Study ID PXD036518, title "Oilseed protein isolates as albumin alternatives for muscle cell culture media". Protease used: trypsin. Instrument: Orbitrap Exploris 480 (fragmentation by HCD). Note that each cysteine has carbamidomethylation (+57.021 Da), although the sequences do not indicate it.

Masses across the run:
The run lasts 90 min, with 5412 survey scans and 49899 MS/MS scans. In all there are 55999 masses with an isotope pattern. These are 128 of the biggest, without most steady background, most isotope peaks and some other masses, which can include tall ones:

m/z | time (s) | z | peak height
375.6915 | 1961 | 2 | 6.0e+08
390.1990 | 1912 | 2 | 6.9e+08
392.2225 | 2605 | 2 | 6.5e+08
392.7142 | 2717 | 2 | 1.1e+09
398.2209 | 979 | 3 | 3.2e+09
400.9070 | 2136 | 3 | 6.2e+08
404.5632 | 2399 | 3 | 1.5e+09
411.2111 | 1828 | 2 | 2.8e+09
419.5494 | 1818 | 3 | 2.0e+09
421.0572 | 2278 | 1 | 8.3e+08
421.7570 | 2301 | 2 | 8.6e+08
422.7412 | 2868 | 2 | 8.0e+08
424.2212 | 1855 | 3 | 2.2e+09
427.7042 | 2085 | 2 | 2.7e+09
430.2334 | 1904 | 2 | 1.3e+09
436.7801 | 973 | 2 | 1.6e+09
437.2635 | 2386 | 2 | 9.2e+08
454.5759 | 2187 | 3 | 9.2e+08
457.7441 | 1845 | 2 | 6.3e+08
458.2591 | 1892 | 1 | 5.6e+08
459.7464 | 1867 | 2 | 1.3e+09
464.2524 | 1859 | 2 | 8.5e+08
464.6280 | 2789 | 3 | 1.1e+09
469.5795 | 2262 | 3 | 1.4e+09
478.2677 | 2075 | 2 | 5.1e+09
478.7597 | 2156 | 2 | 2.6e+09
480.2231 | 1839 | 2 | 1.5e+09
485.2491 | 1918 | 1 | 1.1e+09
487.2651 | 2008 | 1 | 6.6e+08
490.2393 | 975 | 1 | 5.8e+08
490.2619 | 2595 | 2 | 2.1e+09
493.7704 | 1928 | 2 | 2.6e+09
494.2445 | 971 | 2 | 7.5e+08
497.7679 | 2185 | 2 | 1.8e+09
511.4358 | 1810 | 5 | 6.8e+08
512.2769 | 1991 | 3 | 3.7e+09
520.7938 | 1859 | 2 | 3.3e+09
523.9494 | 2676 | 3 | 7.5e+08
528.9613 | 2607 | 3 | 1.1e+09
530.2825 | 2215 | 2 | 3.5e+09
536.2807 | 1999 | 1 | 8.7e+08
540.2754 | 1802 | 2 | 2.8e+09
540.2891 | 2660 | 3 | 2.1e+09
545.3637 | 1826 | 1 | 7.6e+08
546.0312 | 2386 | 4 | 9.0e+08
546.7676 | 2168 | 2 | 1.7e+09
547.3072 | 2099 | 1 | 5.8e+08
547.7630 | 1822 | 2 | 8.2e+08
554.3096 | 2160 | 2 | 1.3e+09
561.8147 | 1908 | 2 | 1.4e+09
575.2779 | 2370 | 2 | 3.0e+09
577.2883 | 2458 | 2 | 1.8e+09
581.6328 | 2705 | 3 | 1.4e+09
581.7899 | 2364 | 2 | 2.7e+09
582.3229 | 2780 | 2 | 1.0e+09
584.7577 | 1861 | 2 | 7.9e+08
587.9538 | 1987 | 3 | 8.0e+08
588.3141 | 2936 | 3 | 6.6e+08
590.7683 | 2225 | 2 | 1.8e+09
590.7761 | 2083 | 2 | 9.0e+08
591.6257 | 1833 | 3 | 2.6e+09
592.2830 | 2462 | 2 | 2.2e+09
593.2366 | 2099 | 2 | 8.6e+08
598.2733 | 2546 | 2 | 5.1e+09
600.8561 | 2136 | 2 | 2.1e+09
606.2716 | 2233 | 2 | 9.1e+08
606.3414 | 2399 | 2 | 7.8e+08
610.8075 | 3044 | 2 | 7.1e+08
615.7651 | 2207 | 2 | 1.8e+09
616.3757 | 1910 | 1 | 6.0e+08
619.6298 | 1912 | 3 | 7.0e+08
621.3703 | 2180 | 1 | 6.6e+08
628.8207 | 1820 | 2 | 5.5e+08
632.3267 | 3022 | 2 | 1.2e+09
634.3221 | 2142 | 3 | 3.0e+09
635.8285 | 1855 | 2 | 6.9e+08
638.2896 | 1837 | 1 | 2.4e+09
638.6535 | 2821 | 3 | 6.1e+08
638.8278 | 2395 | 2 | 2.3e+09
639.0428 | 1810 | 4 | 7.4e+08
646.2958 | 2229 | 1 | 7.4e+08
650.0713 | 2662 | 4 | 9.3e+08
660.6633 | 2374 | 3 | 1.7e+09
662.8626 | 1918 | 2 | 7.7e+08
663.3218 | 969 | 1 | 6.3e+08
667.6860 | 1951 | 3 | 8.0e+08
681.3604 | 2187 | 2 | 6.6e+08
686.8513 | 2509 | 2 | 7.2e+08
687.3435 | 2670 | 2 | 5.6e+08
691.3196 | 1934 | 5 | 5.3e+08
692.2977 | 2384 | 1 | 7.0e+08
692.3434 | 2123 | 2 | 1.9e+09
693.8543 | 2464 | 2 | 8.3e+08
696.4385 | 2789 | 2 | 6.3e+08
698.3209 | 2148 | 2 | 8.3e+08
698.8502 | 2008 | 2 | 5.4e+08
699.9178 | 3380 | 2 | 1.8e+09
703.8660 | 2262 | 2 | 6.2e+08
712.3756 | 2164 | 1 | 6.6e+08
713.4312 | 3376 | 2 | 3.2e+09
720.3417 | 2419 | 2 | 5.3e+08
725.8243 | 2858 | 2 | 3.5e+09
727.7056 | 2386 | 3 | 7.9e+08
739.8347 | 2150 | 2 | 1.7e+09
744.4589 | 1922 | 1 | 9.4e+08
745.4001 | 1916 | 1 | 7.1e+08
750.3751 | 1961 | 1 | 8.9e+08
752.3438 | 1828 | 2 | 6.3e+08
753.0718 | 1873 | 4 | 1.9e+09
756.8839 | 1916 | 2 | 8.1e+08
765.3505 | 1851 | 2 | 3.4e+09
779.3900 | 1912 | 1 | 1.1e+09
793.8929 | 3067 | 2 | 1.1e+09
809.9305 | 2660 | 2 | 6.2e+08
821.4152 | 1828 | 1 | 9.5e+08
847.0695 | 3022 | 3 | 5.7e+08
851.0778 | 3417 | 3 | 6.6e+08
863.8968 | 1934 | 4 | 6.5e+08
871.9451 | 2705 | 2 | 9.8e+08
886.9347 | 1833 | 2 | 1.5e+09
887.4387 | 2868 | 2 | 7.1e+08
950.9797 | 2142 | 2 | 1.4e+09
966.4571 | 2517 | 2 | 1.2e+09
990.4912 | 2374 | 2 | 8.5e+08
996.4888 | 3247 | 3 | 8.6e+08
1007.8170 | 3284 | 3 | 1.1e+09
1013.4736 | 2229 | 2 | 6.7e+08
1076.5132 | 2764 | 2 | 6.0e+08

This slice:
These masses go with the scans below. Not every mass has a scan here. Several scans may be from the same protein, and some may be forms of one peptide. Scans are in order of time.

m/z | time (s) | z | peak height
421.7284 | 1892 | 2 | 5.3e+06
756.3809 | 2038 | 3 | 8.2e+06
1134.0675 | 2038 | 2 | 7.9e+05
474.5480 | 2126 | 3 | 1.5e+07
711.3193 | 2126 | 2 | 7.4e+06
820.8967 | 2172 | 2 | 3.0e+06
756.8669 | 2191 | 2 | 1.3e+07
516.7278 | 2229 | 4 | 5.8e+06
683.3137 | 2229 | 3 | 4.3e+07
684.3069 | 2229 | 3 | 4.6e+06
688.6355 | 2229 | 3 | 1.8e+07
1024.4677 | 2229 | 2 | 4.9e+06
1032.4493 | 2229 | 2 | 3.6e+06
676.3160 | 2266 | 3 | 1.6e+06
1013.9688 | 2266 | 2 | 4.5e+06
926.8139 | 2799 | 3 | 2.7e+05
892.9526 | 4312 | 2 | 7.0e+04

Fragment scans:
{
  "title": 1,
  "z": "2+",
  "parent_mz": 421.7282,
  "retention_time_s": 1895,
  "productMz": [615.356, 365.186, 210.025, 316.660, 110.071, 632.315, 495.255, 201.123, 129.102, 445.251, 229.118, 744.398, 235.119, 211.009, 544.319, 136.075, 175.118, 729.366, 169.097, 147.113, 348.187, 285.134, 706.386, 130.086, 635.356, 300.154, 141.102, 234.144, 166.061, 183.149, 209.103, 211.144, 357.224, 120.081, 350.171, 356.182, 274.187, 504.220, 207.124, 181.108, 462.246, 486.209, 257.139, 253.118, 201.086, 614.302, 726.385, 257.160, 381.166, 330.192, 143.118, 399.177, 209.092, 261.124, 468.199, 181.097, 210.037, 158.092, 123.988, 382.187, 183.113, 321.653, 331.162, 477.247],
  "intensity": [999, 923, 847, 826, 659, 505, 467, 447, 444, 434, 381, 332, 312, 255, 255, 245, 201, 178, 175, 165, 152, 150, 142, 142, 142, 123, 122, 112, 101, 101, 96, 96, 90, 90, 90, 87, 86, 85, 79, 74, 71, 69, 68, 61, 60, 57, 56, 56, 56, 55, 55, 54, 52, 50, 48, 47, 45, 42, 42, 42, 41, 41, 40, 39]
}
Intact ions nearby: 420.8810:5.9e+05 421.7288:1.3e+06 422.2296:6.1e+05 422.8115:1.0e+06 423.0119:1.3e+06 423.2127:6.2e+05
Fragment annotation: {"y1 +K": 147.113, "y2 +S": 234.144, "y3 +N": 348.187, "y4 +F": 495.255, "y5 +H": 632.315, "y5(2+)": 316.660, "y6 +P": 729.366, "y6(2+)": 365.186, "b2 +LP": 211.144, "y1-H2O": 129.102, "y1-NH3": 130.086, "y3-NH3": 331.162, "y4-H2O": 477.247, "y5-H2O": 614.302, "y6-H2O(2+)": 356.182, "b3-H2O": 330.192, "a2": 183.149, "internal PHF": 382.187, "internal HFN": 399.177, "internal HFNS": 486.209, "H immonium": 110.071, "F immonium": 120.081}
Proposed sequence: LPHFNSK, almost certain
Protein: Beta-conglycinin alpha subunit 1 (CG-3, P0DO16) (or a close relative)

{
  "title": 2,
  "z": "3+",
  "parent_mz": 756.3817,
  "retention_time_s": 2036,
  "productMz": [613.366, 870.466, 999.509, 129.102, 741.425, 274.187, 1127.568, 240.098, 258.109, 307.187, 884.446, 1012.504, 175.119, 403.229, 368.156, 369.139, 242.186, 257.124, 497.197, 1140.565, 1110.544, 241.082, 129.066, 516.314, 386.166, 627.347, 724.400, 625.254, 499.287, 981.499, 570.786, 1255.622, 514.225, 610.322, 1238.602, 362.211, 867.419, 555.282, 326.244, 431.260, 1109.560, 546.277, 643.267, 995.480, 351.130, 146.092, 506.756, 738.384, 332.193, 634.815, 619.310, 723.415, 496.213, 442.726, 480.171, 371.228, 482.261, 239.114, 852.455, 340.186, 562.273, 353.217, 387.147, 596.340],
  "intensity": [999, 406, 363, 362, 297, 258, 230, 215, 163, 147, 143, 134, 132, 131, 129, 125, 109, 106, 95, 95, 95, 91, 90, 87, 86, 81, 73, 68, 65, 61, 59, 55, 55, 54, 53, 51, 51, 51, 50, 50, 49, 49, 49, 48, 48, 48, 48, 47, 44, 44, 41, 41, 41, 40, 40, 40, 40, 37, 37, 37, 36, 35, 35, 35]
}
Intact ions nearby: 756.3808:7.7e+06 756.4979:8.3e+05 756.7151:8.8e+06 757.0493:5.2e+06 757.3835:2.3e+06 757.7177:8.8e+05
Fragment annotation: {"y1 +R": 175.119, "y2 +V": 274.187, "y3 +E": 403.229, "y4 +L": 516.314, "y5 +P": 613.366, "y5(2+)": 307.187, "y6 +Q": 741.425, "y7 +E": 870.466, "y8 +E": 999.509, "y9 +Q": 1127.568, "y10 +Q": 1255.622, "b2 +LK": 242.186, "b3 +E": 371.228, "b4 +Q": 499.287, "b5 +Q": 627.347, "b7 +QE": 884.446, "b7(2+)": 442.726, "b8 +Q": 1012.504, "b8(2+)": 506.756, "b9 +Q": 1140.565, "b9(2+)": 570.786, "b10(2+) +Q": 634.815, "y5-NH3": 596.340, "y6-H2O": 723.415, "y6-NH3": 724.400, "y6-H2O(2+)": 362.211, "y7-H2O": 852.455, "y8-H2O": 981.499, "y9-H2O": 1109.560, "y9-NH3": 1110.544, "y9-H2O(2+)": 555.282, "y10-NH3": 1238.602, "y10-H2O(2+)": 619.310, "b3-H2O": 353.217, "b4-NH3": 482.261, "b5-NH3": 610.322, "b6-NH3": 738.384, "b7-NH3": 867.419, "b8-NH3": 995.480, "b9-NH3(2+)": 562.273, "internal EQ-H2O": 240.098, "internal QQ": 257.124, "internal EQ": 258.109, "internal PLE": 340.186, "internal EQQ-H2O": 368.156, "internal EQQ": 386.166, "internal EQQQ": 514.225}
Proposed sequence: LKEQQQEQQQEEQPLEVR, highly likely
Protein: Beta-conglycinin alpha subunit 1 (CG-3, P0DO16)

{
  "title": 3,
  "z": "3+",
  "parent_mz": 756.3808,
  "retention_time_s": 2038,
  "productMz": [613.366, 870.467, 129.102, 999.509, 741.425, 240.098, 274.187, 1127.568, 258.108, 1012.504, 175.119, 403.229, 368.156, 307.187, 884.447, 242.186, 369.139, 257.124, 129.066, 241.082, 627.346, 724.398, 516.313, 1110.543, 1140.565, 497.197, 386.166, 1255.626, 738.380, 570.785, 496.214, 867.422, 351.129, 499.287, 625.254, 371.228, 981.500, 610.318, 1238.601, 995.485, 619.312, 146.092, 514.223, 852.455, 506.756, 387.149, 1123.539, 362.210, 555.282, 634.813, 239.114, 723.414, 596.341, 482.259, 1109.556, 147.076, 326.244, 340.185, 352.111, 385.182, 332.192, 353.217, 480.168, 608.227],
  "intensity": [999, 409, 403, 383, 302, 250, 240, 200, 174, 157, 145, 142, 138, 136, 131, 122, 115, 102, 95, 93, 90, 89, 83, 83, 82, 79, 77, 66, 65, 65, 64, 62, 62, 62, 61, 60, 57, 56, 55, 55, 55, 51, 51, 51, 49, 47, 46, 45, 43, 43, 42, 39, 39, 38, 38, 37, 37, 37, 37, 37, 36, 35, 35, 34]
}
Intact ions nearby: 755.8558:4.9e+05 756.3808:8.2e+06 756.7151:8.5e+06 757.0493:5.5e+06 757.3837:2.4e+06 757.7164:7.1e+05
The same precursor as scan 2 and at about the same time. Shared peaks include that scan's y4, y5, y5(2+), y6, y7, y8, y9 and y10.
Fragment annotation: {"y1 +R": 175.119, "y2 +V": 274.187, "y3 +E": 403.229, "y4 +L": 516.313, "y5 +P": 613.366, "y5(2+)": 307.187, "y6 +Q": 741.425, "y7 +E": 870.467, "y8 +E": 999.509, "y9 +Q": 1127.568, "y10 +Q": 1255.626, "b2 +LK": 242.186, "b3 +E": 371.228, "b4 +Q": 499.287, "b5 +Q": 627.346, "b7 +QE": 884.447, "b8 +Q": 1012.504, "b8(2+)": 506.756, "b9 +Q": 1140.565, "b9(2+)": 570.785, "b10(2+) +Q": 634.813, "y5-NH3": 596.341, "y6-H2O": 723.414, "y6-NH3": 724.398, "y6-H2O(2+)": 362.210, "y7-H2O": 852.455, "y8-H2O": 981.500, "y9-H2O": 1109.556, "y9-NH3": 1110.543, "y9-H2O(2+)": 555.282, "y10-NH3": 1238.601, "y10-H2O(2+)": 619.312, "b3-H2O": 353.217, "b4-NH3": 482.259, "b5-NH3": 610.318, "b6-NH3": 738.380, "b7-NH3": 867.422, "b8-NH3": 995.485, "b9-NH3": 1123.539, "internal EQ-H2O": 240.098, "internal QQ": 257.124, "internal EQ": 258.108, "internal PLE": 340.185, "internal EQQ-H2O": 368.156, "internal QEE-H2O": 369.139, "internal QQQ": 385.182, "internal EQQ": 386.166, "internal QEE": 387.149, "internal EQQQ": 514.223}
Proposed sequence: LKEQQQEQQQEEQPLEVR, highly likely
Protein: Beta-conglycinin alpha subunit 1 (CG-3, P0DO16)

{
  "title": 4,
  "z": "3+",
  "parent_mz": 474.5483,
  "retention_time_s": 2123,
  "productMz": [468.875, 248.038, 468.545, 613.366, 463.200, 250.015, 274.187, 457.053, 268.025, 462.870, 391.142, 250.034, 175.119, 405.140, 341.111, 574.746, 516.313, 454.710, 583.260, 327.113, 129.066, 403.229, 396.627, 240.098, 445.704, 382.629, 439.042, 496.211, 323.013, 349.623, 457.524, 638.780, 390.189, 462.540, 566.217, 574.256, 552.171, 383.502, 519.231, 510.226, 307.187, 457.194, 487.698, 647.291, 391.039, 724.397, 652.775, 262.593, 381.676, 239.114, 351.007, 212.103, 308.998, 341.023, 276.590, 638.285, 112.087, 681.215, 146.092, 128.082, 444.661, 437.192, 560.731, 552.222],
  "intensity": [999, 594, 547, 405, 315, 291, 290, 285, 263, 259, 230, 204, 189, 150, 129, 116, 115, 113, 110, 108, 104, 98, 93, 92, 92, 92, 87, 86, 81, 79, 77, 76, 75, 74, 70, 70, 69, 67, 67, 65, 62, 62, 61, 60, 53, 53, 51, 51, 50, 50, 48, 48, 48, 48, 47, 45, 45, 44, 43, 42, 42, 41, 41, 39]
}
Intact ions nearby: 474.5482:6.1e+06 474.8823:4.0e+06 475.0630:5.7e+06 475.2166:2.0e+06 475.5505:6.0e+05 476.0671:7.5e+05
Against scan 3, the neutral mass is about 845.50 Da lighter. Recurring here: scan 3's y1, y2, y3, y4, y5 and y5(2+).
Fragment annotation: {"y1 +R": 175.119, "y2 +V": 274.187, "y3 +E": 403.229, "y4 +L": 516.313, "y5 +P": 613.366, "y5(2+)": 307.187, "y8(2+) +E(+37.95)EQ": 519.231, "y9(2+) +Q": 583.260, "y10(2+) +Q": 647.291, "b4": 552.171, "b5 +E": 681.215, "y6-NH3": 724.397, "y8-H2O(2+)": 510.226, "y9-H2O(2+)": 574.256, "y9-NH3(2+)": 574.746, "y10-H2O(2+)": 638.285, "y10-NH3(2+)": 638.780, "b2-H2O": 239.114, "b2-NH3": 240.098, "p-H2O(3+)": 468.545, "p-NH3(3+)": 468.875, "R-NH3 immonium": 112.087}
Proposed sequence: QQQEEQPLEVR + a calcium ion in place of two protons (+37.947 Da) (site open), highly likely
Protein: Beta-conglycinin alpha subunit 1 (CG-3, P0DO16) (or a close relative)

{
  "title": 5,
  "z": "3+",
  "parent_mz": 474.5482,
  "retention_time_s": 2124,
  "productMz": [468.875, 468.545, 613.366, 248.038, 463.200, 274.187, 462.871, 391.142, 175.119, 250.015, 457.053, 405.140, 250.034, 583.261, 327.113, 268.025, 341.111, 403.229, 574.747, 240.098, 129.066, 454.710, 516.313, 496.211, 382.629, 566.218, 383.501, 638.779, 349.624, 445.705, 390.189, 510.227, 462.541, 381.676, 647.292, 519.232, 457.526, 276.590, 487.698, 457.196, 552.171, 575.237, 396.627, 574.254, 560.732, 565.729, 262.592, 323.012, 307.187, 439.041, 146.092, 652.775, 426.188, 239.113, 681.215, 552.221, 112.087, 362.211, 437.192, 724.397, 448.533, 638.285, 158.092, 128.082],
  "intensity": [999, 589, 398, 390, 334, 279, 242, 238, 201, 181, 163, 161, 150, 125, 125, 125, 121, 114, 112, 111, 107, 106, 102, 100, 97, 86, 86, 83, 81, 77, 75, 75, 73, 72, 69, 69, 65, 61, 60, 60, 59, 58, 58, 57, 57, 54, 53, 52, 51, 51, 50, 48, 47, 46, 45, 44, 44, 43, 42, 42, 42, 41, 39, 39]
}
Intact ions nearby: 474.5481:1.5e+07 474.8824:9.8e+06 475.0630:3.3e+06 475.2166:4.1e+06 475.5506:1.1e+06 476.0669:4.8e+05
The same precursor as scan 4 and at about the same time. Recurring here: that scan's y2, y3, y4, y5, y5(2+), y8(2+), y9(2+) and y10(2+).
Fragment annotation: {"y1 +R": 175.119, "y2 +V": 274.187, "y3 +E": 403.229, "y4 +L": 516.313, "y5 +P": 613.366, "y5(2+)": 307.187, "y8(2+) +E(+37.95)EQ": 519.232, "y9(2+) +Q": 583.261, "y10(2+) +Q": 647.292, "b4": 552.171, "b5 +E": 681.215, "y1-NH3": 158.092, "y6-NH3": 724.397, "y6-H2O(2+)": 362.211, "y8-H2O(2+)": 510.227, "y9-H2O(2+)": 574.254, "y9-NH3(2+)": 574.747, "y10-H2O(2+)": 638.285, "y10-NH3(2+)": 638.779, "b2-H2O": 239.113, "b2-NH3": 240.098, "p-H2O(3+)": 468.545, "p-NH3(3+)": 468.875, "R-NH3 immonium": 112.087}
Proposed sequence: QQQEEQPLEVR, carrying a calcium ion in place of two protons (+37.947 Da) at an undetermined site, highly likely
Protein: Beta-conglycinin alpha subunit 1 (CG-3, P0DO16) (or a close relative)

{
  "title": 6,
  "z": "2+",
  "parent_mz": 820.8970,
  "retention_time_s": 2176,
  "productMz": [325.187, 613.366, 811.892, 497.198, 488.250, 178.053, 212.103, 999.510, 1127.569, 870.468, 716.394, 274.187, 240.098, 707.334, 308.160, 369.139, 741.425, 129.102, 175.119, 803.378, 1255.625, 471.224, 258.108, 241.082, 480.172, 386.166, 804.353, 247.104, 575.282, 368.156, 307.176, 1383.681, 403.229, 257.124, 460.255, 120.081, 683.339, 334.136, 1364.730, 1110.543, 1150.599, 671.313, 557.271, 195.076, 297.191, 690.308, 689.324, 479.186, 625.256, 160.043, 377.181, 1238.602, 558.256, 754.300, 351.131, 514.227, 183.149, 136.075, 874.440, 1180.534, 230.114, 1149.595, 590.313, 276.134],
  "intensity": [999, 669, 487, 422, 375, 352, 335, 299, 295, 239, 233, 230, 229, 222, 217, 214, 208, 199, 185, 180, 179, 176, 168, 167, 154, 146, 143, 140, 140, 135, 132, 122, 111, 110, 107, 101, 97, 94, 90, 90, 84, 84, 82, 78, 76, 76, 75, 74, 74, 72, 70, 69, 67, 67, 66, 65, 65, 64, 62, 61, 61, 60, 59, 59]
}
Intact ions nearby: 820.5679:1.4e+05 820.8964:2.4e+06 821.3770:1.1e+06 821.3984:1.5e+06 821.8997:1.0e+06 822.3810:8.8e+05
Relative to scan 3, the neutral mass is about 626.34 Da lighter. Shared peaks include that scan's y2, y3, y5, y6, y7, y8, y9 and y10. Moved by the same mass: scan 3's b7 to 258.108 (b2 here), b8 to 386.166 (b3 here), b9 to 514.227 (b4 here).
Fragment annotation: {"y1 +R": 175.119, "y2 +V": 274.187, "y3 +E": 403.229, "y5 +PL": 613.366, "y6 +Q": 741.425, "y7 +E": 870.468, "y8 +E": 999.510, "y9 +Q": 1127.569, "y10 +Q": 1255.625, "y11 +Q": 1383.681, "b2 +QE": 258.108, "b3 +Q": 386.166, "b4 +Q": 514.227, "y9-NH3": 1110.543, "y10-NH3": 1238.602, "y11-H2O(2+)": 683.339, "b2-H2O": 240.098, "b2-NH3": 241.082, "b3-H2O": 368.156, "b3-NH3": 369.139, "b4-NH3": 497.198, "b5-NH3": 625.256, "b6-NH3": 754.300, "a2": 230.114, "p-H2O(2+)": 811.892, "internal QQ": 257.124}
Proposed sequence: QEQQQEEQPLEVR, almost certain
Protein: Beta-conglycinin alpha subunit 1 (CG-3, P0DO16)

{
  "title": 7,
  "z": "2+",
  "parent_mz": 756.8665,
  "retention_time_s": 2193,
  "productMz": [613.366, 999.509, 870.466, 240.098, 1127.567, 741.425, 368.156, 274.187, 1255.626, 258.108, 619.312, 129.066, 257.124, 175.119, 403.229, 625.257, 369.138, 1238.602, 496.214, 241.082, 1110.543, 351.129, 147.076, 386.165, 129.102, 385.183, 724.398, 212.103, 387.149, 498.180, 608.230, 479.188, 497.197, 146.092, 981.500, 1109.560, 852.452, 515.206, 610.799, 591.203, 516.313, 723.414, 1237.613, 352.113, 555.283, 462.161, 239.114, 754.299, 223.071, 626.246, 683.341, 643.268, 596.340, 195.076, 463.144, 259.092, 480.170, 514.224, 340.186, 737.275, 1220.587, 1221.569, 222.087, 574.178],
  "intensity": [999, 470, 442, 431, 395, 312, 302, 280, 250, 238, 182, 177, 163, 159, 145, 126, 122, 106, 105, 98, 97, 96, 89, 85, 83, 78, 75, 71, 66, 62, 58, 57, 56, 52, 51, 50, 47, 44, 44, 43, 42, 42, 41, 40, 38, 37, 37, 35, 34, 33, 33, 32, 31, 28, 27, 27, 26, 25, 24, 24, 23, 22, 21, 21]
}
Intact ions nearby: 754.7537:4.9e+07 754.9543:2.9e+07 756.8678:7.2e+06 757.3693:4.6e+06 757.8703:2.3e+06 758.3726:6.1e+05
Compared with scan 6, this peptide measures about 128.06 Da lighter. Shared peaks include that scan's y2, y3, y5, y6, y7, y8, y9 and y10. Shifted by that mass: scan 6's b3 to 258.108 (b2 here), b4 to 386.165 (b3 here).
Fragment annotation: {"y1 +R": 175.119, "y2 +V": 274.187, "y3 +E": 403.229, "y4 +L": 516.313, "y5 +P": 613.366, "y6 +Q": 741.425, "y7 +E": 870.466, "y8 +E": 999.509, "y9 +Q": 1127.567, "y10 +Q": 1255.626, "b2 +EQ": 258.108, "b3 +Q": 386.165, "b4 +Q": 514.224, "b5 +E": 643.268, "y5-NH3": 596.340, "y6-H2O": 723.414, "y6-NH3": 724.398, "y7-H2O": 852.452, "y8-H2O": 981.500, "y9-H2O": 1109.560, "y9-NH3": 1110.543, "y9-H2O(2+)": 555.283, "y10-H2O": 1237.613, "y10-NH3": 1238.602, "y10-H2O(2+)": 619.312, "y11-H2O(2+)": 683.341, "b2-H2O": 240.098, "b2-NH3": 241.082, "b3-H2O": 368.156, "b3-NH3": 369.138, "b4-H2O": 496.214, "b4-NH3": 497.197, "b5-H2O": 625.257, "b5-NH3": 626.246, "b6-H2O": 754.299, "internal QQ": 257.124, "internal EE": 259.092, "internal PLE": 340.186, "internal QQQ": 385.183, "internal QEE": 387.149, "internal QQEE": 515.206}
Proposed sequence: EQQQEEQPLEVR, almost certain
Protein: Beta-conglycinin alpha subunit 1 (CG-3, P0DO16)

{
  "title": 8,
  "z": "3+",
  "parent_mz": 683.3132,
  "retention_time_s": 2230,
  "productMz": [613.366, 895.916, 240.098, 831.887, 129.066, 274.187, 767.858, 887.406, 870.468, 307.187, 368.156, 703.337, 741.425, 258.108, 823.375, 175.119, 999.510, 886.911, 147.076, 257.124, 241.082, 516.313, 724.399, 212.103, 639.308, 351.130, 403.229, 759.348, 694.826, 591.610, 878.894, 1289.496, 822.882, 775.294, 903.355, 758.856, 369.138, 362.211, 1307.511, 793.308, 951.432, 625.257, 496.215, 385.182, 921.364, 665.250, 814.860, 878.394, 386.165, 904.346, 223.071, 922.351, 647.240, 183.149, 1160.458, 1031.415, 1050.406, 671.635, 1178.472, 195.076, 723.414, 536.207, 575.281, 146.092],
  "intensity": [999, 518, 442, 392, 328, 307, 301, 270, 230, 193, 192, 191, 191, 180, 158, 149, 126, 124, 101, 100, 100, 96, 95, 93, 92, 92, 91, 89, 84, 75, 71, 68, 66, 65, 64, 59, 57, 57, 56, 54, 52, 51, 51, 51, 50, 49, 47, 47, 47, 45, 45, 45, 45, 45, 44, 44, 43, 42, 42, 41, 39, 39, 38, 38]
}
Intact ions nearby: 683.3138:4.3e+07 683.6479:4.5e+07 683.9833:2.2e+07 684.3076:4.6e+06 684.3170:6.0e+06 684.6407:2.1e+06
Against scan 3, the neutral mass is about 219.20 Da lighter. Recurring here: scan 3's y2, y3, y4, y5, y5(2+), y6, y7 and y8. Shifted by that mass: that scan's b7 to 665.250 (b5 here), b8 to 793.308 (b6 here), b9 to 921.364 (b7 here).
Fragment annotation: {"y1 +R": 175.119, "y2 +V": 274.187, "y3 +E": 403.229, "y4 +L": 516.313, "y5 +P": 613.366, "y5(2+)": 307.187, "y6 +Q": 741.425, "y7 +E": 870.468, "y8 +E": 999.510, "y12(2+)": 767.858, "y13(2+) +Q": 831.887, "y14(2+) +Q": 895.916, "b2 +EQ": 258.108, "b3 +Q": 386.165, "b5 +QE(+21.98)": 665.250, "b6 +Q": 793.308, "b7 +Q": 921.364, "b9 +QE": 1178.472, "b10 +E": 1307.511, "y6-H2O": 723.414, "y6-NH3": 724.399, "y6-H2O(2+)": 362.211, "y12-H2O(2+)": 758.856, "y12-NH3(2+)": 759.348, "y13-H2O(2+)": 822.882, "y13-NH3(2+)": 823.375, "y14-H2O(2+)": 886.911, "y14-NH3(2+)": 887.406, "y15-NH3(2+)": 951.432, "b2-H2O": 240.098, "b2-NH3": 241.082, "b3-H2O": 368.156, "b3-NH3": 369.138, "b4-H2O": 496.215, "b5-H2O": 647.240, "b6-H2O": 775.294, "b7-H2O": 903.355, "b7-NH3": 904.346, "b8-H2O": 1031.415, "b9-H2O": 1160.458, "b10-H2O": 1289.496, "internal QQ": 257.124, "internal QQQ": 385.182, "internal QQQE(+21.98)": 536.207}
Proposed sequence: EQQQEQQQEEQPLEVR and a sodium ion in place of a proton (+21.982 Da), position not fixed by the fragments, highly likely
Protein: Beta-conglycinin alpha subunit 1 (CG-3, P0DO16)

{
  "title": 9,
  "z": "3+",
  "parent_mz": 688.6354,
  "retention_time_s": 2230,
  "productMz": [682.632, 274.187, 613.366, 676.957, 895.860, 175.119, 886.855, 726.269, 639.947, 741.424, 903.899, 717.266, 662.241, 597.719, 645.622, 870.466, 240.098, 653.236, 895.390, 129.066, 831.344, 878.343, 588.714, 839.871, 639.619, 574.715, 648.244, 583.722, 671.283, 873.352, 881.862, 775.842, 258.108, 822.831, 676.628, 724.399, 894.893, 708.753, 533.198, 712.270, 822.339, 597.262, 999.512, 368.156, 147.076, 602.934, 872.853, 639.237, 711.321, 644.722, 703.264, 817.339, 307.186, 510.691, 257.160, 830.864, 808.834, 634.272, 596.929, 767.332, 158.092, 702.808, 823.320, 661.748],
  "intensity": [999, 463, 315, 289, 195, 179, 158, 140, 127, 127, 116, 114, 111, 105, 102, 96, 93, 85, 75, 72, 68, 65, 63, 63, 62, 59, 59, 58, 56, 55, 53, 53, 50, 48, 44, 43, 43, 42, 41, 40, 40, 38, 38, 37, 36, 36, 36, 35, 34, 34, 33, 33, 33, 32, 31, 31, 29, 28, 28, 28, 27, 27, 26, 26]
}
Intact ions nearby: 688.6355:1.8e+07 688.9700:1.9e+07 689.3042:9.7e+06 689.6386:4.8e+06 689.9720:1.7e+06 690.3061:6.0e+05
Compared with scan 4, this peptide measures about 642.26 Da heavier. Recurring here: that scan's y1, y2, y5 and y5(2+).
Fragment annotation: {"y1 +R": 175.119, "y2 +V": 274.187, "y5 +PLE": 613.366, "y5(2+)": 307.186, "y6 +Q": 741.424, "y7 +E": 870.466, "y8 +E": 999.512, "y12(2+)": 775.842, "y13(2+) +Q": 839.871, "y14(2+) +Q": 903.899, "y14(3+)": 602.934, "y15(3+) +Q": 645.622, "b2 +EQ": 258.108, "y1-NH3": 158.092, "y2-NH3": 257.160, "y6-NH3": 724.399, "y12-NH3(2+)": 767.332, "y13-H2O(2+)": 830.864, "y14-H2O(2+)": 894.893, "y14-NH3(2+)": 895.390, "b2-H2O": 240.098, "b3-H2O": 368.156, "p-H2O(3+)": 682.632}
Proposed sequence: EQQQEQQQEEQPLEVR with a calcium ion in place of two protons (+37.947 Da); the site is not settled, highly likely
Protein: Beta-conglycinin alpha subunit 1 (CG-3, P0DO16)

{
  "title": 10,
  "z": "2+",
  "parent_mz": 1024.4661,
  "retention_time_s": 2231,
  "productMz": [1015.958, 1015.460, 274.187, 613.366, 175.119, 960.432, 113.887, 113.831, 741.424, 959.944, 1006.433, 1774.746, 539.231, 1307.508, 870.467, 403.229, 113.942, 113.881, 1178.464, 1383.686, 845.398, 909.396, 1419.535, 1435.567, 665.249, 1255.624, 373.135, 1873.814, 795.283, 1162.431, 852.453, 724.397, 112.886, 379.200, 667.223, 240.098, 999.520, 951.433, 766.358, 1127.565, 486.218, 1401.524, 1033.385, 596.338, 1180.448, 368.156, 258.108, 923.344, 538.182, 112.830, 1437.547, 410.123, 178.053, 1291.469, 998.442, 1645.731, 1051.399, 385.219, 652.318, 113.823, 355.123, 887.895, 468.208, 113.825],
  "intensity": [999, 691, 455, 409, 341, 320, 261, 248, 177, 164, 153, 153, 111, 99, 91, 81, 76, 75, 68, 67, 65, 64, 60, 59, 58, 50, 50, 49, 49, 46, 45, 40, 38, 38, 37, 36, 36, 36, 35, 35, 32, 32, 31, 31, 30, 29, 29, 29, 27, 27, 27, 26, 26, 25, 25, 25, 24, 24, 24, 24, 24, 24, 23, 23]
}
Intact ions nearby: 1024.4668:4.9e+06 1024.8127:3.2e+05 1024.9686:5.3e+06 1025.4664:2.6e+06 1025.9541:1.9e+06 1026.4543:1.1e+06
Same neutral mass as scan 8, at another charge and at about the same time. Shared peaks include scan 8's b9, b10, y1, y2, y3, y5, y6 and y7.
Fragment annotation: {"y1 +R": 175.119, "y2 +V": 274.187, "y3 +E": 403.229, "y5 +PL": 613.366, "y6 +Q": 741.424, "y7 +E": 870.467, "y9 +QE": 1127.565, "y10 +Q": 1255.624, "y11 +Q": 1383.686, "y15(2+)": 959.944, "b2 +EQ": 258.108, "b5 +QQE(+21.98)": 665.249, "b9": 1178.464, "b10 +E": 1307.508, "b11 +Q": 1435.567, "b14 +PLE": 1774.746, "b15 +V": 1873.814, "y3-H2O": 385.219, "y5-NH3": 596.338, "y6-NH3": 724.397, "y7-H2O": 852.453, "y15-NH3(2+)": 951.433, "b2-H2O": 240.098, "b3-H2O": 368.156, "p-H2O(2+)": 1015.460, "p-NH3(2+)": 1015.958}
Proposed sequence: EQQQEQQQEEQPLEVR + a sodium ion in place of a proton (+21.982 Da) (site open), highly likely
Protein: Beta-conglycinin alpha subunit 1 (CG-3, P0DO16)

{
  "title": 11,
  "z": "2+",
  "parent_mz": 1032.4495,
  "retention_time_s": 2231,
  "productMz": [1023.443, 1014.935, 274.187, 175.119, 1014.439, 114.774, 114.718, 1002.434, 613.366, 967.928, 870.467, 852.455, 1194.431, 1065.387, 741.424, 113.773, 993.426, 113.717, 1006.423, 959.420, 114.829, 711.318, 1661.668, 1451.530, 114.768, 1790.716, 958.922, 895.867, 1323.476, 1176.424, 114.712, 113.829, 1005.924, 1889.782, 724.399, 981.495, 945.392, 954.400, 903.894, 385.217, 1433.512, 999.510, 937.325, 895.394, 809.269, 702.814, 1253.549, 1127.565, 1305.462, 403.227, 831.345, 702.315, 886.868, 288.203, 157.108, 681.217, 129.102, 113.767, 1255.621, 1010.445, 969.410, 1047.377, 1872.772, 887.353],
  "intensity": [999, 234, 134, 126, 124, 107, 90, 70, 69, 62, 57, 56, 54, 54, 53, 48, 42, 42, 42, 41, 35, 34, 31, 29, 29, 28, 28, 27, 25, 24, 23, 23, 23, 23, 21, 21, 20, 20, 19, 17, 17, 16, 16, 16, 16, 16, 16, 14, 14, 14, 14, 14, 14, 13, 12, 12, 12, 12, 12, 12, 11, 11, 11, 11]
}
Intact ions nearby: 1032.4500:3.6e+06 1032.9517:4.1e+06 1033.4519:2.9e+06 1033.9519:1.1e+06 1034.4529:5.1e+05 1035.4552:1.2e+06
Fragment annotation: no ion series assigned
Proposed sequence: not identified

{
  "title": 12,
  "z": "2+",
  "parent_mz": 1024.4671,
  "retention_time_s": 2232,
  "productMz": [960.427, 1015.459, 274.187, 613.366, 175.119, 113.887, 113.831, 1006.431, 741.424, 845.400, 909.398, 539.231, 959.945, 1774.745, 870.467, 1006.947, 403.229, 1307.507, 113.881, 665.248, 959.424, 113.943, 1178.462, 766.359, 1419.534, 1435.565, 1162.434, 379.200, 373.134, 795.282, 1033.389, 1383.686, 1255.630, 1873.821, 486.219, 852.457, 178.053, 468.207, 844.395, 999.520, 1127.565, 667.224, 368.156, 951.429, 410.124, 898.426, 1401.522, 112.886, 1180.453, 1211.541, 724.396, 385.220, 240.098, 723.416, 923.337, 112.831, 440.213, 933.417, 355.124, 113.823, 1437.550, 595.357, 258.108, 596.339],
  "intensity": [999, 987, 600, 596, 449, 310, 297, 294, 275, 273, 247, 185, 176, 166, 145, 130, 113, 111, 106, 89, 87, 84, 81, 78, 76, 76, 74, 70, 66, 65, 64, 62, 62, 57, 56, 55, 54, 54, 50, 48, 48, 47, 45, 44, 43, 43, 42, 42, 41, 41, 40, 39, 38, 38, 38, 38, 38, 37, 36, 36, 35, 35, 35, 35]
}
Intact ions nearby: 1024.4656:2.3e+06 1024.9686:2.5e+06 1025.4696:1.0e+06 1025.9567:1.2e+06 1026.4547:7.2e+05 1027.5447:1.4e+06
Same neutral mass as scan 8, at another charge and at about the same time. Shared peaks include that scan's b9, b10, y1, y2, y3, y5, y6 and y7.
Fragment annotation: {"y1 +R": 175.119, "y2 +V": 274.187, "y3 +E": 403.229, "y5 +PL": 613.366, "y6 +Q": 741.424, "y7 +E": 870.467, "y9 +QE": 1127.565, "y10 +Q": 1255.630, "y11 +Q": 1383.686, "y15(2+)": 959.945, "b2 +EQ": 258.108, "b5 +QQE(+21.98)": 665.248, "b9": 1178.462, "b10 +E": 1307.507, "b11 +Q": 1435.565, "b14 +PLE": 1774.745, "b15 +V": 1873.821, "y3-H2O": 385.220, "y5-H2O": 595.357, "y5-NH3": 596.339, "y6-H2O": 723.416, "y6-NH3": 724.396, "y7-H2O": 852.457, "y15-NH3(2+)": 951.429, "b2-H2O": 240.098, "b3-H2O": 368.156, "p-H2O(2+)": 1015.459}
Proposed sequence: EQQQEQQQEEQPLEVR with a sodium ion in place of a proton (+21.982 Da); the site is not settled, highly likely
Protein: Beta-conglycinin alpha subunit 1 (CG-3, P0DO16)

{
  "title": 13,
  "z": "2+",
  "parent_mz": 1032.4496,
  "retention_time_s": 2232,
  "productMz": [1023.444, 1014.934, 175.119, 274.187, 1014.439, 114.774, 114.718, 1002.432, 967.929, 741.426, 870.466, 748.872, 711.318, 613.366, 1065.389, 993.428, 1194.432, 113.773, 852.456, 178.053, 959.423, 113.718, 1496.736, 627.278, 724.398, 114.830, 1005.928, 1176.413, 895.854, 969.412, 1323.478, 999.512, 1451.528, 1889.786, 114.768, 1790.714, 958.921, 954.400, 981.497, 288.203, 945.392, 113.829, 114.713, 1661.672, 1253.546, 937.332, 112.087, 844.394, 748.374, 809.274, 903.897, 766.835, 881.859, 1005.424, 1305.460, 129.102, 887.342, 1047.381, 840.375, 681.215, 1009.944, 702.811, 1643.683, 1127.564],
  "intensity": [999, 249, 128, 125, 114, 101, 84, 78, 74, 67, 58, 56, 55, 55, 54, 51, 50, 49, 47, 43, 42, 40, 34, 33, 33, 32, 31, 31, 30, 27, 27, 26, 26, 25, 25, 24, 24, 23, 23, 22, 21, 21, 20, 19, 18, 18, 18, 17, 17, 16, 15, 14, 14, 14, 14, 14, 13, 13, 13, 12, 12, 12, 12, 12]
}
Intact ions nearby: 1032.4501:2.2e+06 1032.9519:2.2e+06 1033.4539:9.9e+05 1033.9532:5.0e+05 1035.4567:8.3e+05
Fragment annotation: no ion series assigned
Proposed sequence: none found

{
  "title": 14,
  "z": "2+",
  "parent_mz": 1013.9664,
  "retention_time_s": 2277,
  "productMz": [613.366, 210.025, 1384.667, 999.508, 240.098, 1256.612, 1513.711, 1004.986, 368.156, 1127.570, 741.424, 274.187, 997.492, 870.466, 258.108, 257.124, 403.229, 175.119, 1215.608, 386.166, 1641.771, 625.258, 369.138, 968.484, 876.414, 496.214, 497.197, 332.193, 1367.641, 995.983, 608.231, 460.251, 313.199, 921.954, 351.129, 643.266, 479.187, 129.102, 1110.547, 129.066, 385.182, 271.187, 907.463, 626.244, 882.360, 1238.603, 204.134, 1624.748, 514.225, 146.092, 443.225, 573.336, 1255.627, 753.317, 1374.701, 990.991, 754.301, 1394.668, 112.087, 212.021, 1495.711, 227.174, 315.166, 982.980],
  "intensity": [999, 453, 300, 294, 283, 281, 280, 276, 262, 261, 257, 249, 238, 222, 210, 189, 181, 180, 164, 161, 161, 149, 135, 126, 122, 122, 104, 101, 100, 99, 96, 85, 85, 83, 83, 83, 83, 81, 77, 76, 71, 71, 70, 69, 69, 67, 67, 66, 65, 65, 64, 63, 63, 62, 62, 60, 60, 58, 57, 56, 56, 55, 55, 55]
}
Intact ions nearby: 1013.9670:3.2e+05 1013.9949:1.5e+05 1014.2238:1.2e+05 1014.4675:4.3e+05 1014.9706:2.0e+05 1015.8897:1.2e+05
Fragment annotation: {"y1 +R": 175.119, "y2 +V": 274.187, "y3 +E": 403.229, "y5 +PL": 613.366, "y6 +Q": 741.424, "y7 +E": 870.466, "y8 +E": 999.508, "y9 +Q": 1127.570, "y10 +Q": 1255.627, "y11 +E": 1384.667, "y12 +E": 1513.711, "y13 +Q": 1641.771, "b2 +EQ": 258.108, "b3 +Q": 386.166, "b4 +Q": 514.225, "b5 +E": 643.266, "y9-NH3": 1110.547, "y10-NH3": 1238.603, "y11-NH3": 1367.641, "y12-H2O": 1495.711, "y13-NH3": 1624.748, "y14-H2O(2+)": 876.414, "b2-H2O": 240.098, "b3-H2O": 368.156, "b3-NH3": 369.138, "b4-H2O": 496.214, "b4-NH3": 497.197, "b5-H2O": 625.258, "b5-NH3": 626.244, "b6-H2O": 754.301, "b7-H2O": 882.360, "internal QQ": 257.124, "internal QQQ": 385.182, "R-NH3 immonium": 112.087}
Proposed sequence: EQQQEEQQEEQPLEVR, almost certain
Protein: Beta-conglycinin alpha subunit 1 (CG-3, P0DO16) (or a close relative)

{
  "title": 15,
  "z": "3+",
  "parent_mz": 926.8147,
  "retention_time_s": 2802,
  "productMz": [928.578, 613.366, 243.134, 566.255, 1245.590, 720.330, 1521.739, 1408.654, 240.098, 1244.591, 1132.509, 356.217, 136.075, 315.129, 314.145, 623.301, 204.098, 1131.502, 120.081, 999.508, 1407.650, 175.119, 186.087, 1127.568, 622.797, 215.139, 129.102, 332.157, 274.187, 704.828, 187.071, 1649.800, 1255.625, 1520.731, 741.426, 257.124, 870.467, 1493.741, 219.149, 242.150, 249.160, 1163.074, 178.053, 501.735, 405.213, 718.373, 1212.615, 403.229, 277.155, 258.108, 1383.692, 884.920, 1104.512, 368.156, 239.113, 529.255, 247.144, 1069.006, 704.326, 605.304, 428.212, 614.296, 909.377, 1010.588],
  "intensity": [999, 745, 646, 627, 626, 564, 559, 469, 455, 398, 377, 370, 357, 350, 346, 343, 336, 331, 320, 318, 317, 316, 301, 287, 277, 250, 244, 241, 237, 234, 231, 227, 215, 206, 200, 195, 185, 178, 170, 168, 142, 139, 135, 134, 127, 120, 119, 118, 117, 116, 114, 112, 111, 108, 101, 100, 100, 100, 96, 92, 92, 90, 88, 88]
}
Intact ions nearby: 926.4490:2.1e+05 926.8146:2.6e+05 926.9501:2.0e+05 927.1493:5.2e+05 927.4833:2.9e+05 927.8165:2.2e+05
Relative to scan 2, this peptide measures about 511.30 Da heavier. Shared peaks include that scan's y2, y3, y5, y6, y7, y8, y9 and y10. Shifted by that mass: scan 2's b4 to 1010.588 (b9 here).
Fragment annotation: {"y1 +R": 175.119, "y2 +V": 274.187, "y3 +E": 403.229, "y5 +PL": 613.366, "y6 +Q": 741.426, "y7 +E": 870.467, "y8 +E": 999.508, "y9 +Q": 1127.568, "y10 +Q": 1255.625, "y11 +Q": 1383.692, "y14(2+) +QQE": 884.920, "b2 +IE": 243.134, "b3 +L": 356.217, "b9": 1010.588, "y17-NH3(2+)": 1069.006, "a2": 215.139}
Proposed sequence: IELVGLKEQQQEQQQEEQPLEVR, almost certain
Protein: Beta-conglycinin alpha subunit 1 (CG-3, P0DO16)

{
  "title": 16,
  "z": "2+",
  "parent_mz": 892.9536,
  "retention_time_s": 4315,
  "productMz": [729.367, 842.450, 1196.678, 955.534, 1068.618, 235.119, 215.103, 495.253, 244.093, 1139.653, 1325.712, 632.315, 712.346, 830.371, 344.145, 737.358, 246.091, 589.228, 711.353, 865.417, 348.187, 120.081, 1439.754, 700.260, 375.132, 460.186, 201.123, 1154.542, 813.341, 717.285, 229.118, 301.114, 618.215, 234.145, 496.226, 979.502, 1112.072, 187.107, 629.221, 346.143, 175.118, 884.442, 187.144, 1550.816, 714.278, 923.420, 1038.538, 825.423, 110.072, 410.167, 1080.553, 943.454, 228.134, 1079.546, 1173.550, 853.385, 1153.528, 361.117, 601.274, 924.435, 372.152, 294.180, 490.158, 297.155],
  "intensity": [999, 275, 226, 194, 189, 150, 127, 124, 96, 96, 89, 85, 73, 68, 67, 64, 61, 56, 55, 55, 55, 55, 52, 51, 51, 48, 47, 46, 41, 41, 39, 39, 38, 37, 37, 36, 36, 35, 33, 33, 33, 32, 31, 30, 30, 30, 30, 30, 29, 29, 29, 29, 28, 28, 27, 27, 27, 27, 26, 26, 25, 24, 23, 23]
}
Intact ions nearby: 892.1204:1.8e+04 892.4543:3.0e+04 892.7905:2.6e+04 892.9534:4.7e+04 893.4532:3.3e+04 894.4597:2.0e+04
Relative to scan 1, the neutral mass is about 942.45 Da heavier. The peaks in common include scan 1's y2, y3, y4, y5 and y6.
Fragment annotation: {"y2 +SK": 234.145, "y3 +N": 348.187, "y4 +F": 495.253, "y5 +H": 632.315, "y6 +P": 729.367, "y7 +L": 842.450, "y8 +L": 955.534, "y9 +L": 1068.618, "y10 +A": 1139.653, "y11 +G": 1196.678, "y12 +E": 1325.712, "y13 +N": 1439.754, "b2 +VD": 215.103, "b3 +M": 346.143, "b4 +N": 460.186, "b5 +E": 589.228, "b7 +GA": 717.285, "b8 +L": 830.371, "b9 +L": 943.454, "y6-H2O": 711.353, "y6-NH3": 712.346, "y7-NH3": 825.423, "b6-NH3": 629.221, "b7-NH3": 700.260, "b8-NH3": 813.341, "a2": 187.107, "p-NH3(2+)": 884.442, "internal PH": 235.119, "internal NE": 244.093, "internal MN": 246.091, "internal NEG": 301.114, "internal DMN": 361.117, "internal NEGA": 372.152, "internal MNE": 375.132, "internal DMNE": 490.158, "internal PHFN": 496.226, "H immonium": 110.072, "F immonium": 120.081}
Proposed sequence: VDMNEGALLLPHFNSK, almost certain
Protein: Beta-conglycinin alpha subunit 1 (CG-3, P0DO16)

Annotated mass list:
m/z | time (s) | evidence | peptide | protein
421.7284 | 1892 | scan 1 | LPHFNSK | CG-3 (or a close relative)
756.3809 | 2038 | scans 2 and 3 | LKEQQQEQQQEEQPLEVR | CG-3
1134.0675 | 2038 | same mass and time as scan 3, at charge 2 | LKEQQQEQQQEEQPLEVR | CG-3
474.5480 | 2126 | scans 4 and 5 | QQQEEQPLEVR and a calcium ion in place of two protons (+37.947 Da), position not fixed by the fragments | CG-3 (or a close relative)
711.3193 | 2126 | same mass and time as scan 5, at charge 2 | QQQEEQPLEVR, carrying a calcium ion in place of two protons (+37.947 Da) at an undetermined site | CG-3 (or a close relative)
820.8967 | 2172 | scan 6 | QEQQQEEQPLEVR | CG-3
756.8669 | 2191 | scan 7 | EQQQEEQPLEVR | CG-3
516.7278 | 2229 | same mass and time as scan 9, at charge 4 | EQQQEQQQEEQPLEVR and a calcium ion in place of two protons (+37.947 Da), position not fixed by the fragments | CG-3
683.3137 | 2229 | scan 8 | EQQQEQQQEEQPLEVR, carrying a sodium ion in place of a proton (+21.982 Da) at an undetermined site | CG-3
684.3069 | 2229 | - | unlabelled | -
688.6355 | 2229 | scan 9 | EQQQEQQQEEQPLEVR with a calcium ion in place of two protons (+37.947 Da) (unlocalised) | CG-3
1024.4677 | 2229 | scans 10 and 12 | EQQQEQQQEEQPLEVR with a sodium ion in place of a proton (+21.982 Da) (unlocalised) | CG-3
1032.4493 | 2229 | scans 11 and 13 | unlabelled | -
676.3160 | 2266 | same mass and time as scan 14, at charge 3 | EQQQEEQQEEQPLEVR | CG-3 (or a close relative)
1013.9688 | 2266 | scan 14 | EQQQEEQQEEQPLEVR | CG-3 (or a close relative)
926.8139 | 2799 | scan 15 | IELVGLKEQQQEQQQEEQPLEVR | CG-3
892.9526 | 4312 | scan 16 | VDMNEGALLLPHFNSK | CG-3

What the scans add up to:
- Scans 1, 2, 3, 4, 5, 6, 7, 8, 9, 10, 12, 14, 15 and 16: 9 peptides of Beta-conglycinin alpha subunit 1 (CG-3, P0DO16). These scans cover residues 443-458 and 472-494 of its 605 residues. 3 of the peptides could also come from a close relative.